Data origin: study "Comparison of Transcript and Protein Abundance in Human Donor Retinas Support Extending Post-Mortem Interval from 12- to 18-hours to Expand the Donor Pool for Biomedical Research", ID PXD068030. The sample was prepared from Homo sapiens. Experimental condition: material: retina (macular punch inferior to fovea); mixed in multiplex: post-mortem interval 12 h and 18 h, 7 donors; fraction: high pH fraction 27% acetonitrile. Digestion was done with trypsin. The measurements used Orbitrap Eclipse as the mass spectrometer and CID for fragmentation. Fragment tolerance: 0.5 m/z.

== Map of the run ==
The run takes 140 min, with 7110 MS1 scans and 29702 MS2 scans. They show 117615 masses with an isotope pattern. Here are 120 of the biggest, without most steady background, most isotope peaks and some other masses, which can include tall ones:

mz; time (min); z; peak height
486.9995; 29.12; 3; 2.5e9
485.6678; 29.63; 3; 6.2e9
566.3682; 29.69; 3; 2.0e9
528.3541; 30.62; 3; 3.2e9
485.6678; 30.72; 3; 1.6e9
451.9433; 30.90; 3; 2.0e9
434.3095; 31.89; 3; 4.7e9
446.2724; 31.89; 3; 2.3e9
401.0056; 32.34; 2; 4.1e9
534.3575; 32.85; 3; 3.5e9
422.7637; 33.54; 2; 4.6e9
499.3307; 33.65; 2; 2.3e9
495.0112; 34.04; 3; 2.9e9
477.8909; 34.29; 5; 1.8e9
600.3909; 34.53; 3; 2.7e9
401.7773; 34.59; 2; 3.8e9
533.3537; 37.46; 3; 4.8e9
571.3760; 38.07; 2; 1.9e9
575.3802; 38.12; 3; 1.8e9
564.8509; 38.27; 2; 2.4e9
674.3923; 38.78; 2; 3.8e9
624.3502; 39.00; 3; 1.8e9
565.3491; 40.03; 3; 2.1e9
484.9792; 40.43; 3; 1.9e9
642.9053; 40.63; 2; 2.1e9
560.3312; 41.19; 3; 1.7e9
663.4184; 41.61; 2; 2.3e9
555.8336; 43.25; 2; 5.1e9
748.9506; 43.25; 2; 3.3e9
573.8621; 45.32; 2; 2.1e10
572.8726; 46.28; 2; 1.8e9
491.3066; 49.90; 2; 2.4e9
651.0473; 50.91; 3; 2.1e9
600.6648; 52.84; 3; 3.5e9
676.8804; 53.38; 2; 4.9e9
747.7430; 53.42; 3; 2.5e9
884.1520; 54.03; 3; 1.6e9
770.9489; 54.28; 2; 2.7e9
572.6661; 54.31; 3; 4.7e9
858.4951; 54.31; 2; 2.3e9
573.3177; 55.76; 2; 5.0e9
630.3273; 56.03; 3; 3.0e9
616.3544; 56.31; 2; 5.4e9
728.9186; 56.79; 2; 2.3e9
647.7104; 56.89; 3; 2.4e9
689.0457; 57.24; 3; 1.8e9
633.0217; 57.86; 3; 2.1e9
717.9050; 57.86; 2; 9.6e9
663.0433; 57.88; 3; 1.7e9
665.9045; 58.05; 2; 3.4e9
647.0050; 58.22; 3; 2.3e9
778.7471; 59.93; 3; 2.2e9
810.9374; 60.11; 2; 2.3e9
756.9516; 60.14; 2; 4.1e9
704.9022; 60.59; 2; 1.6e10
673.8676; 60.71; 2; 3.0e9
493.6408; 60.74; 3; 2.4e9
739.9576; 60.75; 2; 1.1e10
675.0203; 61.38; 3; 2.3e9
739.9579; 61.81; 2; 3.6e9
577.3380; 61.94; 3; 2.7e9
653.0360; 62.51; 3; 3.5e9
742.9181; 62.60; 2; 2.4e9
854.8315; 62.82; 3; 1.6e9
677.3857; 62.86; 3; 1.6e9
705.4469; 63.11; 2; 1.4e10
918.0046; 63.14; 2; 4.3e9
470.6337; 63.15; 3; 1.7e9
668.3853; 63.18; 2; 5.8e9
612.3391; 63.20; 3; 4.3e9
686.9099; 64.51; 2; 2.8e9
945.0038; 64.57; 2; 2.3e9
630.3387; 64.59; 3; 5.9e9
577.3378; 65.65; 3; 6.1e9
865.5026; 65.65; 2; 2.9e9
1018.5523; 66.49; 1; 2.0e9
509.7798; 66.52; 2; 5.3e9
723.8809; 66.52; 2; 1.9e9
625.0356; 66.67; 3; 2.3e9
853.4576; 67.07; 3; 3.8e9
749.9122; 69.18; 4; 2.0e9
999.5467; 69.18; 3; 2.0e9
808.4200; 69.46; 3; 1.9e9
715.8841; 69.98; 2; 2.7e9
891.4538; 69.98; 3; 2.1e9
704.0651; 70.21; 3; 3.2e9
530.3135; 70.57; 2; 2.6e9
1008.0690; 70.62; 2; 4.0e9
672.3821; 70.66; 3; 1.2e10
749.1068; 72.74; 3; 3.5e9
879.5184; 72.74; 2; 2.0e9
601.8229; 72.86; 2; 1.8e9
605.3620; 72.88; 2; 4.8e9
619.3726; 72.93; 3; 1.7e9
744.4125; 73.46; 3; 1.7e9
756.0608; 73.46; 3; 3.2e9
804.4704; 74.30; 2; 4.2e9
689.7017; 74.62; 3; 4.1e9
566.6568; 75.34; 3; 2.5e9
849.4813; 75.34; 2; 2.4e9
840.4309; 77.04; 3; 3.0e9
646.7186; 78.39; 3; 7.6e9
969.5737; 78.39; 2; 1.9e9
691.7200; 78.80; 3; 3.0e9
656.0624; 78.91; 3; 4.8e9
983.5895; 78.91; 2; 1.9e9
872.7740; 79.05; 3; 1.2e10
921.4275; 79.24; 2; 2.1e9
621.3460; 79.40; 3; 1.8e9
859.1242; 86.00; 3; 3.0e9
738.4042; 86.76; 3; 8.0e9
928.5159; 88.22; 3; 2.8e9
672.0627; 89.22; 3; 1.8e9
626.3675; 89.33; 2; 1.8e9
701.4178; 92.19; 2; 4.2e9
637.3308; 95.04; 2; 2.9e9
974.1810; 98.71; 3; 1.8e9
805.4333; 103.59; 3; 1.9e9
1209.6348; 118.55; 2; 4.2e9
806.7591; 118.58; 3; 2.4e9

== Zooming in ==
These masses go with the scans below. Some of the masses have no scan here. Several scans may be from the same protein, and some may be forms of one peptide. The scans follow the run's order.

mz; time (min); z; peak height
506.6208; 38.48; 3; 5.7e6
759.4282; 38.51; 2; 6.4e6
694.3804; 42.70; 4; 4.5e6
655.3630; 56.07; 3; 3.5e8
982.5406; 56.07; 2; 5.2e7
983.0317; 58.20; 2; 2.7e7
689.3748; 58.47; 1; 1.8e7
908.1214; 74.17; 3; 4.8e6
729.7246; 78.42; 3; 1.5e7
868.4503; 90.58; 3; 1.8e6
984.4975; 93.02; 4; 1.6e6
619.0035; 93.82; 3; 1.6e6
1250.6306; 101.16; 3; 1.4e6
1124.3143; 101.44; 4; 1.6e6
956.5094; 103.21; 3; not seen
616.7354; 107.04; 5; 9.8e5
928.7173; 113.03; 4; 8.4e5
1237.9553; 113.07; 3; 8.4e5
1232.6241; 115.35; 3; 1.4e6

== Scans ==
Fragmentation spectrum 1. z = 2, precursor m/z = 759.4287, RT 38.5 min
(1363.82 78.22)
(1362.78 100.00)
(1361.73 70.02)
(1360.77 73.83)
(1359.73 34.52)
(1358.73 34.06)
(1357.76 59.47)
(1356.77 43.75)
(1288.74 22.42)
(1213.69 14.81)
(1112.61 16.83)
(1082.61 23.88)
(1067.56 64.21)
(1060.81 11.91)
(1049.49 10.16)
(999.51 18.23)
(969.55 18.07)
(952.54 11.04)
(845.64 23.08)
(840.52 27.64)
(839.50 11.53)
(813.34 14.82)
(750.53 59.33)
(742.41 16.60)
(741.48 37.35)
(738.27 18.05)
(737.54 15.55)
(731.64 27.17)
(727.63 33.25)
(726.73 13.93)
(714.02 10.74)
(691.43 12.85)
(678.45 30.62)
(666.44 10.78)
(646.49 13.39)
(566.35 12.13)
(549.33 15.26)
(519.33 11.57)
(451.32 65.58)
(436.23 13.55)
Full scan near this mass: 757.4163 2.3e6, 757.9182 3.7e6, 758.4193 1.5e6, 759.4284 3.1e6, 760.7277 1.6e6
Proposed peptides:
  [TMTpro]-MLESSSQK[TMTpro] (prob. 98%)
From: ER membrane protein complex subunit 4 (EMC4, Q5J8M3)
Peak identities: b1+ = 436.23, y1+ = 451.32, b2+ = 549.33, y3+ = 666.44, b3+ = 678.45, precursor-H2O++ = 750.53, y5+ = 840.52, y6-NH3+ = 952.54, y6+ = 969.55, b7-H2O+ = 1049.49, b7+ = 1067.56, y7+ = 1082.61

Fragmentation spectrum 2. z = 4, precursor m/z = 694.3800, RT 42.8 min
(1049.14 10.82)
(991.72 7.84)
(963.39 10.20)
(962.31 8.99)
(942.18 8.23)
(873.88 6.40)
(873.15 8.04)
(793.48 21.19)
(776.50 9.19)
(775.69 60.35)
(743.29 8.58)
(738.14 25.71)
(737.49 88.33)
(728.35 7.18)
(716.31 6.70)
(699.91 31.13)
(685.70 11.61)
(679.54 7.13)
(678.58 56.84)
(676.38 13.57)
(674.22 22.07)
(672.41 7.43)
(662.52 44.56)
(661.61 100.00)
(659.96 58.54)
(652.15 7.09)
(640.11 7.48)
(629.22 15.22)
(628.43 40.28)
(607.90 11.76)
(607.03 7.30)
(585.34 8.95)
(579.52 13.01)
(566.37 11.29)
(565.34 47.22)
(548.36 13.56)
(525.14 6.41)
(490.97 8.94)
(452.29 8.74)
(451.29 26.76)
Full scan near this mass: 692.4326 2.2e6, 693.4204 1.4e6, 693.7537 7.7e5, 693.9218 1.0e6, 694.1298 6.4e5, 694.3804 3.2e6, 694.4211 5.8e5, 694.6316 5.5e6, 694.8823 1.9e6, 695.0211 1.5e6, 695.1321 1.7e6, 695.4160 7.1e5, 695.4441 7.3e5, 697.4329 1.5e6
Proposed peptides:
  [TMTpro]-AGDK[TMTpro]PHM[Oxidation]QTYEVDLNK[TMTpro] (prob. 99%)
From: Succinate dehydrogenase [ubiquinone] iron-sulfur subunit, mitochondrial (SDHB, P21912)
Peak identities: y1+ = 451.29, y1+ isotope = 452.29, b4++ = 490.97, b3+ or y2-NH3+ = 548.36, y2+ = 565.34, y2+ isotope = 566.37, b10+++ = 585.34, b6++ = 607.90, b11+++ = 628.43, b12+++ = 661.61, y3+ = 678.58, y3+ isotope = 679.54, b13+++ = 699.91, y13+++ = 743.29, y4+ = 793.48, b11++ = 942.18, b12++ = 991.72, b13++ = 1049.14

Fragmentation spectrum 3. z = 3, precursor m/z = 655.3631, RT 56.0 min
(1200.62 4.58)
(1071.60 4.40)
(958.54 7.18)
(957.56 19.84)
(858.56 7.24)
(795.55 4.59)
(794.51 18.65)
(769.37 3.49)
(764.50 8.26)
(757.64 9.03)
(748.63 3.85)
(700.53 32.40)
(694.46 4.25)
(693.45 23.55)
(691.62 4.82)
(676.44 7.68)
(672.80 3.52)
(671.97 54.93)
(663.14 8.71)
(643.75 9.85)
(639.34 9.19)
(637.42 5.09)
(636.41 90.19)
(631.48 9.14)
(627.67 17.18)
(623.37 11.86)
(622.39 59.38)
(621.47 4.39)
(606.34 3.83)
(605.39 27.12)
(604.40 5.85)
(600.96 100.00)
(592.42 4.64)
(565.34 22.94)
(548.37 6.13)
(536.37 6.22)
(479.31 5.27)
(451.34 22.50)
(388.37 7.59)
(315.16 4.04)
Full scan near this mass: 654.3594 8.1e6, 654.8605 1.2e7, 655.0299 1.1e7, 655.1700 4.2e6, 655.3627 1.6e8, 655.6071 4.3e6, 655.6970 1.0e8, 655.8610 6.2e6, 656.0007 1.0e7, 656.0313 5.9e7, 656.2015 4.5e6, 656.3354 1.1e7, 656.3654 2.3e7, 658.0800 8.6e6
Proposed peptides:
  [TMTpro]-INVYYNEAAGNK[TMTpro] (prob. 99%)
From: Tubulin beta-2A chain (TUBB2A, Q13885)
Peak identities: y1+ = 451.34, b5++ = 479.31, b6++ = 536.37, y2-NH3+ = 548.37, y2+ = 565.34, b7++ = 600.96, y3-H2O+ = 604.40, y3-NH3+ = 605.39, y3-NH3+ isotope = 606.34, y3+ = 622.39, y3+ isotope = 623.37, b3+ = 631.48, b8++ = 636.41, b9-H2O++ = 663.14, b9++ = 671.97, y4-NH3+ = 676.44, b10-H2O++ = 691.62, y4+ = 693.45, y4+ isotope = 694.46, b10++ = 700.53, b11-H2O++ = 748.63, b11++ = 757.64, y5+ = 764.50, b4+ = 794.51, b4+ isotope = 795.55, b5+ = 957.56, b5+ isotope = 958.54, b6+ = 1071.60, b7+ = 1200.62

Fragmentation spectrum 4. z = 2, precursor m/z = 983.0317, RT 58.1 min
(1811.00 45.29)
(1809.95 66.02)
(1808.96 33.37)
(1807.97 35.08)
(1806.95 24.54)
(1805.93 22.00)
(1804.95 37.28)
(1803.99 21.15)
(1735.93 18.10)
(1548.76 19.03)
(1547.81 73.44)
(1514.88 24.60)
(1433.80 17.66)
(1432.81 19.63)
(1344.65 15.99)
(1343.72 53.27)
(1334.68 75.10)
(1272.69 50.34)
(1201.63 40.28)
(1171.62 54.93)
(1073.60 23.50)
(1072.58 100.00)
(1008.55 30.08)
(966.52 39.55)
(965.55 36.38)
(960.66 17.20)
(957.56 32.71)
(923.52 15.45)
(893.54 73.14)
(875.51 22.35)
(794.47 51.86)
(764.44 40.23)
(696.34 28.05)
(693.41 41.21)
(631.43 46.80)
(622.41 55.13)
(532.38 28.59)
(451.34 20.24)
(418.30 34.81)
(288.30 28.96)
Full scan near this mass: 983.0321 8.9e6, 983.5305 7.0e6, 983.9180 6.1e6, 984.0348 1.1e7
Relative to scan 3, this peptide measures about 0.98 Da heavier. Recurring here: scan 3's b3+, b4+, b5+, y1+, y3+, y4+ and y5+.
Proposed peptides:
  [TMTpro]-INVYYN[Deamidated]EAAGNK[TMTpro] (prob. 99%)
From: Tubulin beta-2A chain (TUBB2A, Q13885)
Peak identities: b1+ = 418.30, y1+ = 451.34, b2+ = 532.38, y3+ = 622.41, b3+ = 631.43, y4+ = 693.41, y5+ = 764.44, b4+ = 794.47, y6-H2O+ = 875.51, y6+ = 893.54, b5+ = 957.56, y7+ = 1008.55, b6+ = 1072.58, b6+ isotope = 1073.60, y8+ = 1171.62, b7+ = 1201.63, b8+ = 1272.69, y9+ = 1334.68, b9+ = 1343.72, b9+ isotope = 1344.65, b11+ = 1514.88, y11+ = 1547.81, y11+ isotope = 1548.76

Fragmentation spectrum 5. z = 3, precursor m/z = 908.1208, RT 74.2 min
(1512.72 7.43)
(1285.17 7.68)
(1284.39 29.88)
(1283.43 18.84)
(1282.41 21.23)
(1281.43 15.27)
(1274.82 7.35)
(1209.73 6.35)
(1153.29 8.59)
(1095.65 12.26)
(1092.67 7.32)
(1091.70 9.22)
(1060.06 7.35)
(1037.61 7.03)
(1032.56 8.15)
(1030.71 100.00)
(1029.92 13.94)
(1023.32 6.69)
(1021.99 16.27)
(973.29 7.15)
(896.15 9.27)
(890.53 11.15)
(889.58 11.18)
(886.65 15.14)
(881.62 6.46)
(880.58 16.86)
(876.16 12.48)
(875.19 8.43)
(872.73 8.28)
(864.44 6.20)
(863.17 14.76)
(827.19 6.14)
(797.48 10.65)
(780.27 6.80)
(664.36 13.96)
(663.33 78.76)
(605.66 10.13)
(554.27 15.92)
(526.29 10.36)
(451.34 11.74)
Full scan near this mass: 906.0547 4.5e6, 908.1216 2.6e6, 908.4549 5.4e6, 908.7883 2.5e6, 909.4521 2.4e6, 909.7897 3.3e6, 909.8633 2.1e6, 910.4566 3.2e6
Proposed peptides:
  [TMTpro]-LDNNFEVNFDK[TMTpro]DPMEMR (prob. 90%)
From: Intermembrane lipid transfer protein VPS13C (VPS13C, Q709C8)
Peak identities: y12+++ or y7++ = 605.66, y5+ = 663.33, y5+ isotope = 664.36, a5+ = 880.58, b12-NH3++ or b12-H2O++ = 1021.99, b12++ = 1030.71, b6+ = 1037.61, y15++ = 1095.65, y16++ = 1153.29, b16++ = 1274.82, b10+ = 1512.72

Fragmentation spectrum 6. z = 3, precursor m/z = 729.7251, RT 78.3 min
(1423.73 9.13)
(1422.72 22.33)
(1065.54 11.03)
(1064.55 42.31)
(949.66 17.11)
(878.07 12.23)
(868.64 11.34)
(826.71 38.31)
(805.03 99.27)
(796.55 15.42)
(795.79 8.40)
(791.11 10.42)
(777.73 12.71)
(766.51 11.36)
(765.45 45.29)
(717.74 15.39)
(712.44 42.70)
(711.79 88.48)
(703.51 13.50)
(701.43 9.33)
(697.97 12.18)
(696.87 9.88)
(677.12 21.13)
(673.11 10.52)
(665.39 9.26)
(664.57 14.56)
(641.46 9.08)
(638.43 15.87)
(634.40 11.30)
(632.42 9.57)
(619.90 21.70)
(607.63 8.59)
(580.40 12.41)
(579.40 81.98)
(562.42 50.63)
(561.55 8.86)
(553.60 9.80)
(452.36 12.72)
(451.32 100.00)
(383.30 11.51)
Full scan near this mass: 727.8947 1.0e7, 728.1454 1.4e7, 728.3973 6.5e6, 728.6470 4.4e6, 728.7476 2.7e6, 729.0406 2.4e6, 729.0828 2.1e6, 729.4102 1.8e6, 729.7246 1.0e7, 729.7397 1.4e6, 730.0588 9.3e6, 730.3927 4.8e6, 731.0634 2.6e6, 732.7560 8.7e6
Proposed peptides:
  [TMTpro]-TDISLDDPNFWQK[TMTpro] (prob. 99%)
From: Chromodomain-helicase-DNA-binding protein 7 (CHD7, Q9P2D1) (or a close relative)
Peak identities: y3++ = 383.30, y1+ = 451.32, y1+ isotope = 452.36, y6++ = 562.42, y2+ = 579.40, y2+ isotope = 580.40, y7++ = 619.90, b3+ = 634.40, b9++ = 638.43, b10++ = 711.79, y3+ = 765.45, y3+ isotope = 766.51, y10++ = 777.73, b11++ = 805.03, b6+ = 949.66, b7+ = 1064.55, b7+ isotope = 1065.54, b10+ = 1422.72, b10+ isotope = 1423.73

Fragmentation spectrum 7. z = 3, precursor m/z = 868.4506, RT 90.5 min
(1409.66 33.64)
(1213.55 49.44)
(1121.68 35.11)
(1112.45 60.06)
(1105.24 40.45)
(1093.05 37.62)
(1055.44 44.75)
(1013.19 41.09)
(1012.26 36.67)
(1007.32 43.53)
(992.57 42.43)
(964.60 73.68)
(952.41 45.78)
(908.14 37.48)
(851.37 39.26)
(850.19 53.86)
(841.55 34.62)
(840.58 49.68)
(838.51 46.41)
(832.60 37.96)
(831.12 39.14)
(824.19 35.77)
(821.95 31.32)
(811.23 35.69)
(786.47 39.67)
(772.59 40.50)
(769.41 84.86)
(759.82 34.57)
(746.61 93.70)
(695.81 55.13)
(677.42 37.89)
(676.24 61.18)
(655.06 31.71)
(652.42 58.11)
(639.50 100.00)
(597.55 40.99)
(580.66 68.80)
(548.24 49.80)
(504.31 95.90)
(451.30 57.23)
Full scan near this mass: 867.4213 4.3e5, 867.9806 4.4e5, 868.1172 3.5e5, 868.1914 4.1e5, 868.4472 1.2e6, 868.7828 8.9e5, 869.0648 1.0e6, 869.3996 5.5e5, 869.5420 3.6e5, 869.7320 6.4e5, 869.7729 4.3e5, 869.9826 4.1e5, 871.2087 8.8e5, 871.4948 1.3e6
Proposed peptides:
  [TMTpro]-ATVPIYATGVLTC[Carbamidomethyl]YIQEEDR (prob. 90%)
From: RAB11-binding protein RELCH (RELCH, Q9P260)
Peak identities: y4+ = 548.24, b10++ = 639.50, y5+ = 676.24, b11++ = 695.81, b12++ = 746.61, b5+ = 786.47, b14++ = 908.14, y7+ = 952.41, b15++ = 964.60, b17++ = 1093.05, y8+ = 1112.45, b8+ = 1121.68, y9+ = 1213.55

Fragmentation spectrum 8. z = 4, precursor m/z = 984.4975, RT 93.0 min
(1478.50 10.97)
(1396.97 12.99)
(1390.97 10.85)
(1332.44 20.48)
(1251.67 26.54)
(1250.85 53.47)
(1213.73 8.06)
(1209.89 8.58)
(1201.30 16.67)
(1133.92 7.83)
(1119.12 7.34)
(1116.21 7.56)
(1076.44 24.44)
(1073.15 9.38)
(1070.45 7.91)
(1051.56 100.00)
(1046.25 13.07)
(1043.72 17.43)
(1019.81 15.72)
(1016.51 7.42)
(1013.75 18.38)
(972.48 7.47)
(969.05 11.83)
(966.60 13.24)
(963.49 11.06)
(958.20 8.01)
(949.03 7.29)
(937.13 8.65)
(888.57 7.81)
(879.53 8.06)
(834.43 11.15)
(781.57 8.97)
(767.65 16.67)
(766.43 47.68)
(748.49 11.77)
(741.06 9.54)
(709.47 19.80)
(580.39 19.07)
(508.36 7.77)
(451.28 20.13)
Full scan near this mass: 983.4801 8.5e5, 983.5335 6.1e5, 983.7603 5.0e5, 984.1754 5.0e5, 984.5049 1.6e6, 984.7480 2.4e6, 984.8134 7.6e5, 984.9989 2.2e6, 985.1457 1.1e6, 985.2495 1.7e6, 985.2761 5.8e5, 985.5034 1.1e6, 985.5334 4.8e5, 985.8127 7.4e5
Proposed peptides:
  [TMTpro]-GGVALNSFDDLSPDC[Carbamidomethyl]LGHAGLVYEYTLGEEK[TMTpro] (prob. 90%)
From: T-complex protein 1 subunit zeta (CCT6A, P40227)
Peak identities: y1+ = 451.28, y2+ = 580.39, y3+ = 709.47, b12++ = 741.06, y4-H2O+ or y17+++ = 748.49, y4+ = 766.43, y5+ = 879.53, y13++ = 888.57, y6-NH3+ = 963.49, b21++ = 1201.30, b22++ = 1250.85, b23++ = 1332.44, b24++ = 1396.97, b25++ = 1478.50

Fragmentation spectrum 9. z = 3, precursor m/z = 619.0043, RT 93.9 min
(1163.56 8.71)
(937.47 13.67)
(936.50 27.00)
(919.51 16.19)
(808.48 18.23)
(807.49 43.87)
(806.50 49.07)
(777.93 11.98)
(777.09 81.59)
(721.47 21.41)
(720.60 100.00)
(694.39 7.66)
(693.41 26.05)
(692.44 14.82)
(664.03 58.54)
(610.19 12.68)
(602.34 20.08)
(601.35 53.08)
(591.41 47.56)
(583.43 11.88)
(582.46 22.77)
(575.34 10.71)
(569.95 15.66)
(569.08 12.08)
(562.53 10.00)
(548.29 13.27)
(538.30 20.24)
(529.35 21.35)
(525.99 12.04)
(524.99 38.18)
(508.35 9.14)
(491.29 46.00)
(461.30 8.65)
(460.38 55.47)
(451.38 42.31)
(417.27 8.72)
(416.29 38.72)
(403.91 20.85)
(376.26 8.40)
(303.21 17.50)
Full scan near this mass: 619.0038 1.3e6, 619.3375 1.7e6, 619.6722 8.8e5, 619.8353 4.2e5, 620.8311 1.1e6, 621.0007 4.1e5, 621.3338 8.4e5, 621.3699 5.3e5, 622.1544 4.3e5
Proposed peptides:
  [TMTpro]-C[Carbamidomethyl]LDILEDYLIQR (prob. 99%)
From: Chromodomain-helicase-DNA-binding protein 7 (CHD7, Q9P2D1) (or a close relative)
Peak identities: y2+ = 303.21, b4++ or y6++ = 403.91, y3+ = 416.29, y3+ isotope = 417.27, b6++ = 524.99, y4+ = 529.35, b7++ = 582.46, b8++ = 664.03, y5+ = 692.44, b3+ = 693.41, b3+ isotope = 694.39, b9++ = 720.60, b10++ = 777.09, b4+ = 806.50, b5+ = 919.51, y7+ = 936.50, y7+ isotope = 937.47, b7+ = 1163.56

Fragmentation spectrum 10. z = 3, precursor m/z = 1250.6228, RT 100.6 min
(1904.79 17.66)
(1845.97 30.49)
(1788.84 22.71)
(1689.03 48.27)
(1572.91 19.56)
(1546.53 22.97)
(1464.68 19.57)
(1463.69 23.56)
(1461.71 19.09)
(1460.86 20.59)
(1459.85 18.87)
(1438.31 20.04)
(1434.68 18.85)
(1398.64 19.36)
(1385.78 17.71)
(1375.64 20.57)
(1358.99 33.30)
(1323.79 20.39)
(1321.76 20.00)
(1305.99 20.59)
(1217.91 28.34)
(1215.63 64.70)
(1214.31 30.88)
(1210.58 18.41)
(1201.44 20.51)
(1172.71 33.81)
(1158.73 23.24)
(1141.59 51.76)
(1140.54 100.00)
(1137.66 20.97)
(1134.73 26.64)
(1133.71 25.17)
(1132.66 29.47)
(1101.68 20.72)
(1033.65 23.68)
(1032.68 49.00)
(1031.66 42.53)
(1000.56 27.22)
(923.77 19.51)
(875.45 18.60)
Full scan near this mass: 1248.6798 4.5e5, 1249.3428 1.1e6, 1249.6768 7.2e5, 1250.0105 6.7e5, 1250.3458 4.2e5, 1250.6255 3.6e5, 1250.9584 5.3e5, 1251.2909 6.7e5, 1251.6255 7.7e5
Proposed peptides:
  [TMTpro]-AGGLGINLTAADTC[Carbamidomethyl]IIFDSDWNPQNDLQAQAR (prob. 60%)
From: Chromodomain-helicase-DNA-binding protein 7 (CHD7, Q9P2D1) (or a close relative), if the peptide is right
Peak identities: b16++ = 923.77, b8+ = 1000.56, b9+ = 1101.68, y10+ = 1140.54, y10+ isotope = 1141.59, b10+ = 1172.71, b22++ = 1305.99, y24++ = 1375.64, b13+ = 1459.85, b13+ isotope = 1460.86, b29++ = 1689.03, b31++ = 1788.84, b16+ = 1845.97, y16+ = 1904.79

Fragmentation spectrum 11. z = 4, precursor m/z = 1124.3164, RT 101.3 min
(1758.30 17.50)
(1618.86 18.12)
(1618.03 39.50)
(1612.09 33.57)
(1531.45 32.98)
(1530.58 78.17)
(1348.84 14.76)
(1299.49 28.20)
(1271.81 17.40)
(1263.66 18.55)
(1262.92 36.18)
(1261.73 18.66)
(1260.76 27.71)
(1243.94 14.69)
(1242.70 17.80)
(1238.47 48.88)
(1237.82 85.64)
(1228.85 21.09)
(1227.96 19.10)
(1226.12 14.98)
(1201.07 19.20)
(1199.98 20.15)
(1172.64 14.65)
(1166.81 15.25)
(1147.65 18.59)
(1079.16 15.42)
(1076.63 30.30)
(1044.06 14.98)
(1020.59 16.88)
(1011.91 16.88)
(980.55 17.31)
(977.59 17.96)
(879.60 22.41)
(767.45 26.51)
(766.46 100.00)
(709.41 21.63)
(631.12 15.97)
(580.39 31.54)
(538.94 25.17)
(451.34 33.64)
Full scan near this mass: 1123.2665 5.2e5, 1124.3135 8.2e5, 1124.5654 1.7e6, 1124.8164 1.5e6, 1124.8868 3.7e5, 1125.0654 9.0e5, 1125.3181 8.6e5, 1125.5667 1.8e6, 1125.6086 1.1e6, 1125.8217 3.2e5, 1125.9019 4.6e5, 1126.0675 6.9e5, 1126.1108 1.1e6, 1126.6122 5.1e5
Relative to scan 8, the neutral mass is about 559.28 Da heavier. Recurring here: that scan's y1+, y2+, y3+, y4+ and y5+. Moved by the same mass, divided by the ion's charge: scan 8's b12++ to 1020.59 (b17++ here), b22++ to 1530.58 (b27++ here), b23++ to 1612.09 (b28++ here), b25++ to 1758.30 (b30++ here).
Proposed peptides:
  [TMTpro]-LTLAC[Carbamidomethyl]GGVALN[Deamidated]SFDDLSPDC[Carbamidomethyl]LGHAGLVYEYTLGEEK[TMTpro] (prob. 70%)
  [TMTpro]-LTLAC[Carbamidomethyl]GGVALNSFDDLSPDC[Carbamidomethyl]LGHAGLVYEYTLGEEK[TMTpro] picked at isotope +1 (prob. 5%)
A deamidated peptide is hard to tell from a heavier isotope of the unmodified one.
From: T-complex protein 1 subunit zeta (CCT6A, P40227), if the peptide is right
Peak identities for the first candidate: y1+ = 451.34, b8++ = 538.94, y2+ = 580.39, b10++ = 631.12, y3+ = 709.41, y4+ = 766.46, y4+ isotope = 767.45, y5+ = 879.60, b7+ = 977.59, y6+ = 980.55, b17++ = 1020.59, b8+ = 1076.63, y26+++ = 1079.16, b9+ = 1147.65, y19++ = 1227.96, b10-H2O+ = 1242.70, b10+ = 1260.76, b10+ isotope = 1261.73, b21++ or y20-H2O++ = 1262.92, y20++ = 1271.81, b27++ = 1530.58, b28++ = 1612.09, y26++ = 1618.03, b30++ = 1758.30

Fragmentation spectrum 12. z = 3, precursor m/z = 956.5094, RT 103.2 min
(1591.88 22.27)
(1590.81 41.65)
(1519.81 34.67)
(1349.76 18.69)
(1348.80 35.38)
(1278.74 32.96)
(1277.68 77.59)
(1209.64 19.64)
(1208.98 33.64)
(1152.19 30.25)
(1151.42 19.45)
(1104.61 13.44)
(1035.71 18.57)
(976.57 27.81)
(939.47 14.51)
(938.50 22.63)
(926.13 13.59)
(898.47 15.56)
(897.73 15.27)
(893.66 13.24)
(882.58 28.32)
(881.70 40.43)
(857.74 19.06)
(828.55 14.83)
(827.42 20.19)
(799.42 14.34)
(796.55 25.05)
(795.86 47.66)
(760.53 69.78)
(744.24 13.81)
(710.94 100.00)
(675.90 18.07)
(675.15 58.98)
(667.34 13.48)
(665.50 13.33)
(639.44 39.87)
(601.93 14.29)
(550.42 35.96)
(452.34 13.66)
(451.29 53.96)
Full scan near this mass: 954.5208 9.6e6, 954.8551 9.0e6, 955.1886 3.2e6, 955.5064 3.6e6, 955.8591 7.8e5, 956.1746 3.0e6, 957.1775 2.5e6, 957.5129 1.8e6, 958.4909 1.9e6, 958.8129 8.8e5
Proposed peptides:
  [TMTpro]-WLEENPEFAVAPDWTDIVK[TMTpro] (prob. 90%)
From: Chromodomain-helicase-DNA-binding protein 7 (CHD7, Q9P2D1)
Peak identities: y1+ = 451.29, y1+ isotope = 452.34, y2+ = 550.42, b7++ = 601.93, y8++ = 639.44, y9++ = 675.15, b9++ = 710.94, b11++ = 795.86, y13++ = 898.47, b5+ = 976.57, b18++ = 1208.98, y8+ = 1277.68, y8+ isotope = 1278.74, y9+ = 1348.80, b10+ = 1519.81, b11+ = 1590.81, b11+ isotope = 1591.88

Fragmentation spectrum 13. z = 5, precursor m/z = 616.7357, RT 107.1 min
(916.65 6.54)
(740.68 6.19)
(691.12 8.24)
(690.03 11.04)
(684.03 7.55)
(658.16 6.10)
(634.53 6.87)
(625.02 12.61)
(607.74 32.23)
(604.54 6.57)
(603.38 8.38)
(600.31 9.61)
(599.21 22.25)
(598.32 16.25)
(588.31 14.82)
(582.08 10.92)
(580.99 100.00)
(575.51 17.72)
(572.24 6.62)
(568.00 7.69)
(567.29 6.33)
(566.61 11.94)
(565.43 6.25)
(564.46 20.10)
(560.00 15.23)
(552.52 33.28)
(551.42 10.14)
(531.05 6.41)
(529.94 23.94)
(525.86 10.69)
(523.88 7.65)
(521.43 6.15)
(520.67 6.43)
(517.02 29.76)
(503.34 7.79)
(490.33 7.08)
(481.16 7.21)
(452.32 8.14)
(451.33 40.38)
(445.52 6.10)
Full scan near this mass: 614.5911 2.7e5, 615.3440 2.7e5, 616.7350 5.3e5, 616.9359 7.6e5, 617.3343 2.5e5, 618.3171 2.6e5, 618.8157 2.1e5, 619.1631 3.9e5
Proposed peptides:
  [TMTpro]-NAIDDGC[Carbamidomethyl]VVPGAGAVEVAMAEALIK[TMTpro] picked at isotope +1 (prob. 80%)
From: T-complex protein 1 subunit zeta (CCT6A, P40227), if the peptide is right
Peak identities: y1+ = 451.33, y1+ isotope = 452.32, b2+ = 490.33, y2+ = 564.46, y2+ isotope = 565.43, a3+ or b8++ = 575.51, b3+ = 603.38, y10++ = 690.03

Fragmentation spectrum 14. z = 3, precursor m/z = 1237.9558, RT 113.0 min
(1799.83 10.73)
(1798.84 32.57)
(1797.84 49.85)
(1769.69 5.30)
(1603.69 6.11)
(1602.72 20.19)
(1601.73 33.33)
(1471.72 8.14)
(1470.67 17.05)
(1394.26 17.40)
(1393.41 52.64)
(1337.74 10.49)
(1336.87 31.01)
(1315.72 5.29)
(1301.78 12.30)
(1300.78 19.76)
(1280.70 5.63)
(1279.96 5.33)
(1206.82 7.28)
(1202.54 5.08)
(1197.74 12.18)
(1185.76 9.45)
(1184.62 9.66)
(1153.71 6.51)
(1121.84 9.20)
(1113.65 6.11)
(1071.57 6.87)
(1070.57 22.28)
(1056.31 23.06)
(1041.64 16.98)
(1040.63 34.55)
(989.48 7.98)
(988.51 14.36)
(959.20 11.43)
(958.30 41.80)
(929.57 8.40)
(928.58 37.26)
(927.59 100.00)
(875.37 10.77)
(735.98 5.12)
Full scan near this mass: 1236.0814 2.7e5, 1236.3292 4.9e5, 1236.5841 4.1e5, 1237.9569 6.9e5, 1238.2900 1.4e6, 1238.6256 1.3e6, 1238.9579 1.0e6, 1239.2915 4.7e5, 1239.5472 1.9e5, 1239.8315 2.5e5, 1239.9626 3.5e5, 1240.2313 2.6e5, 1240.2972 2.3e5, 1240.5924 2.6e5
Proposed peptides:
  [TMTpro]-QM[Oxidation]STSEELDEMPVPDSESVFIIPGSVLLWR (prob. 85%)
From: Oxysterol-binding protein-related protein 1 (OSBPL1A, Q9BXW6)
Peak identities: b10++ = 735.98, y8+ = 927.59, y8+ isotope = 928.58, y17++ = 958.30, y9+ = 1040.63, y9+ isotope = 1041.64, y19++ = 1056.31, y20++ = 1121.84, y10+ = 1153.71, b19-H2O++ = 1197.74, b19++ = 1206.82, b20++ = 1279.96, y11+ = 1300.78, y11+ isotope = 1301.78, b21++ = 1336.87, b22++ = 1393.41, b10+ = 1470.67, b10+ isotope = 1471.72, b11+ = 1601.73, b11+ isotope = 1602.72, b13+ = 1797.84, b13+ isotope = 1798.84

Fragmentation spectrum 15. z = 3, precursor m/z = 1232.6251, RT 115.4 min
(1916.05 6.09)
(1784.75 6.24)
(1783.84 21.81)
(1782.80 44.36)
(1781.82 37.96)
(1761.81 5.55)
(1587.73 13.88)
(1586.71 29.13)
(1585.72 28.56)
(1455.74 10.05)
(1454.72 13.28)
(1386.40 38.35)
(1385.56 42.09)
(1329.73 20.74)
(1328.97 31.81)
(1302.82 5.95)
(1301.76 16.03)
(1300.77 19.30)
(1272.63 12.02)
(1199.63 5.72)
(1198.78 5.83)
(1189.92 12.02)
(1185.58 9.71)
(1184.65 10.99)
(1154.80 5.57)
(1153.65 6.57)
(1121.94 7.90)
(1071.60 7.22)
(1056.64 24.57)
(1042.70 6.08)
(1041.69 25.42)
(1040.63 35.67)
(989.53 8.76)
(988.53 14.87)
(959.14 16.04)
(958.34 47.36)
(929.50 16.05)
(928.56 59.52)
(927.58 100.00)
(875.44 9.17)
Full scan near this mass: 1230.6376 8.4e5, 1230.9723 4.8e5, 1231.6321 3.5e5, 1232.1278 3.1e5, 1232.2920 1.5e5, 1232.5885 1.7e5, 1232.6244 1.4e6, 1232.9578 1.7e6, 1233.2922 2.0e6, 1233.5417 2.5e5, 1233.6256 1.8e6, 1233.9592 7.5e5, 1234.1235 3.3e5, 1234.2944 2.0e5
Compared with scan 14, the neutral mass is about 15.99 Da lighter. Recurring here: scan 14's y8+, y9+, y10+, y11+, y17++ and y20++. Moved by the same mass, divided by the ion's charge: that scan's b10+ to 1454.72, b11+ to 1585.72, b13+ to 1781.82, b19++ to 1198.78, b21++ to 1328.97.
Proposed peptides:
  [TMTpro]-QMSTSEELDEMPVPDSESVFIIPGSVLLWR (prob. 60%)
From: Oxysterol-binding protein-related protein 1 (OSBPL1A, Q9BXW6), if the peptide is right
Peak identities: y8+ = 927.58, y8+ isotope = 928.56, y17++ = 958.34, b15-H2O++ = 988.53, y9+ = 1040.63, y9+ isotope = 1041.69, y20++ = 1121.94, y10+ = 1153.65, y10+ isotope = 1154.80, b19++ = 1198.78, y11+ = 1300.77, y11+ isotope = 1301.76, b21++ = 1328.97, b22++ = 1385.56, b10+ = 1454.72, b10+ isotope = 1455.74, b11+ = 1585.72, b11+ isotope = 1586.71, b29++ = 1761.81, b13+ = 1781.82, b13+ isotope = 1782.80

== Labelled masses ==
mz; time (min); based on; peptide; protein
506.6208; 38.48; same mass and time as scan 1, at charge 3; [TMTpro]-MLESSSQK[TMTpro]; EMC4
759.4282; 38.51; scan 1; [TMTpro]-MLESSSQK[TMTpro]; EMC4
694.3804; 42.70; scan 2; [TMTpro]-AGDK[TMTpro]PHM[Oxidation]QTYEVDLNK[TMTpro]; SDHB
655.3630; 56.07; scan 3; [TMTpro]-INVYYNEAAGNK[TMTpro]; TUBB2A
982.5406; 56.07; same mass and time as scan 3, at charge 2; [TMTpro]-INVYYNEAAGNK[TMTpro]; TUBB2A
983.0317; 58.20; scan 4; [TMTpro]-INVYYN[Deamidated]EAAGNK[TMTpro]; TUBB2A
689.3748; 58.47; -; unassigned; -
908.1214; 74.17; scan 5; [TMTpro]-LDNNFEVNFDK[TMTpro]DPMEMR; VPS13C
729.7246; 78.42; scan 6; [TMTpro]-TDISLDDPNFWQK[TMTpro]; CHD7 (or a close relative)
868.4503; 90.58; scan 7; [TMTpro]-ATVPIYATGVLTC[Carbamidomethyl]YIQEEDR; RELCH
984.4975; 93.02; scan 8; [TMTpro]-GGVALNSFDDLSPDC[Carbamidomethyl]LGHAGLVYEYTLGEEK[TMTpro]; CCT6A
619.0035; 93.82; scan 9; [TMTpro]-C[Carbamidomethyl]LDILEDYLIQR; CHD7 (or a close relative)
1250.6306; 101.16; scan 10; [TMTpro]-AGGLGINLTAADTC[Carbamidomethyl]IIFDSDWNPQNDLQAQAR (uncertain); CHD7 (or a close relative), if the peptide is right
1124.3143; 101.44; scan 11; [TMTpro]-LTLAC[Carbamidomethyl]GGVALN[Deamidated]SFDDLSPDC[Carbamidomethyl]LGHAGLVYEYTLGEEK[TMTpro] (uncertain); CCT6A, if the peptide is right
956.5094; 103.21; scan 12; [TMTpro]-WLEENPEFAVAPDWTDIVK[TMTpro]; CHD7
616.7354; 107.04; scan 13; [TMTpro]-NAIDDGC[Carbamidomethyl]VVPGAGAVEVAMAEALIK[TMTpro] picked at isotope +1 (uncertain); CCT6A, if the peptide is right
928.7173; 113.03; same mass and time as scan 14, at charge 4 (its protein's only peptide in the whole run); [TMTpro]-QM[Oxidation]STSEELDEMPVPDSESVFIIPGSVLLWR; OSBPL1A (rests on one peptide)
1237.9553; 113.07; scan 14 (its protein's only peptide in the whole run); [TMTpro]-QM[Oxidation]STSEELDEMPVPDSESVFIIPGSVLLWR; OSBPL1A (rests on one peptide)
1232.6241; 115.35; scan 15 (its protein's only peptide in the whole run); [TMTpro]-QMSTSEELDEMPVPDSESVFIIPGSVLLWR (uncertain); OSBPL1A, if the peptide is right (rests on one peptide)

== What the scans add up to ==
- Scans 6, 9 and 12: 3 peptides of Chromodomain-helicase-DNA-binding protein 7 (CHD7, Q9P2D1). These scans cover residues 1318-1329, 1521-1533 and 2672-2690 of its 2997 residues. 2 of the peptides could also come from a close relative. Scan 10 may belong here too.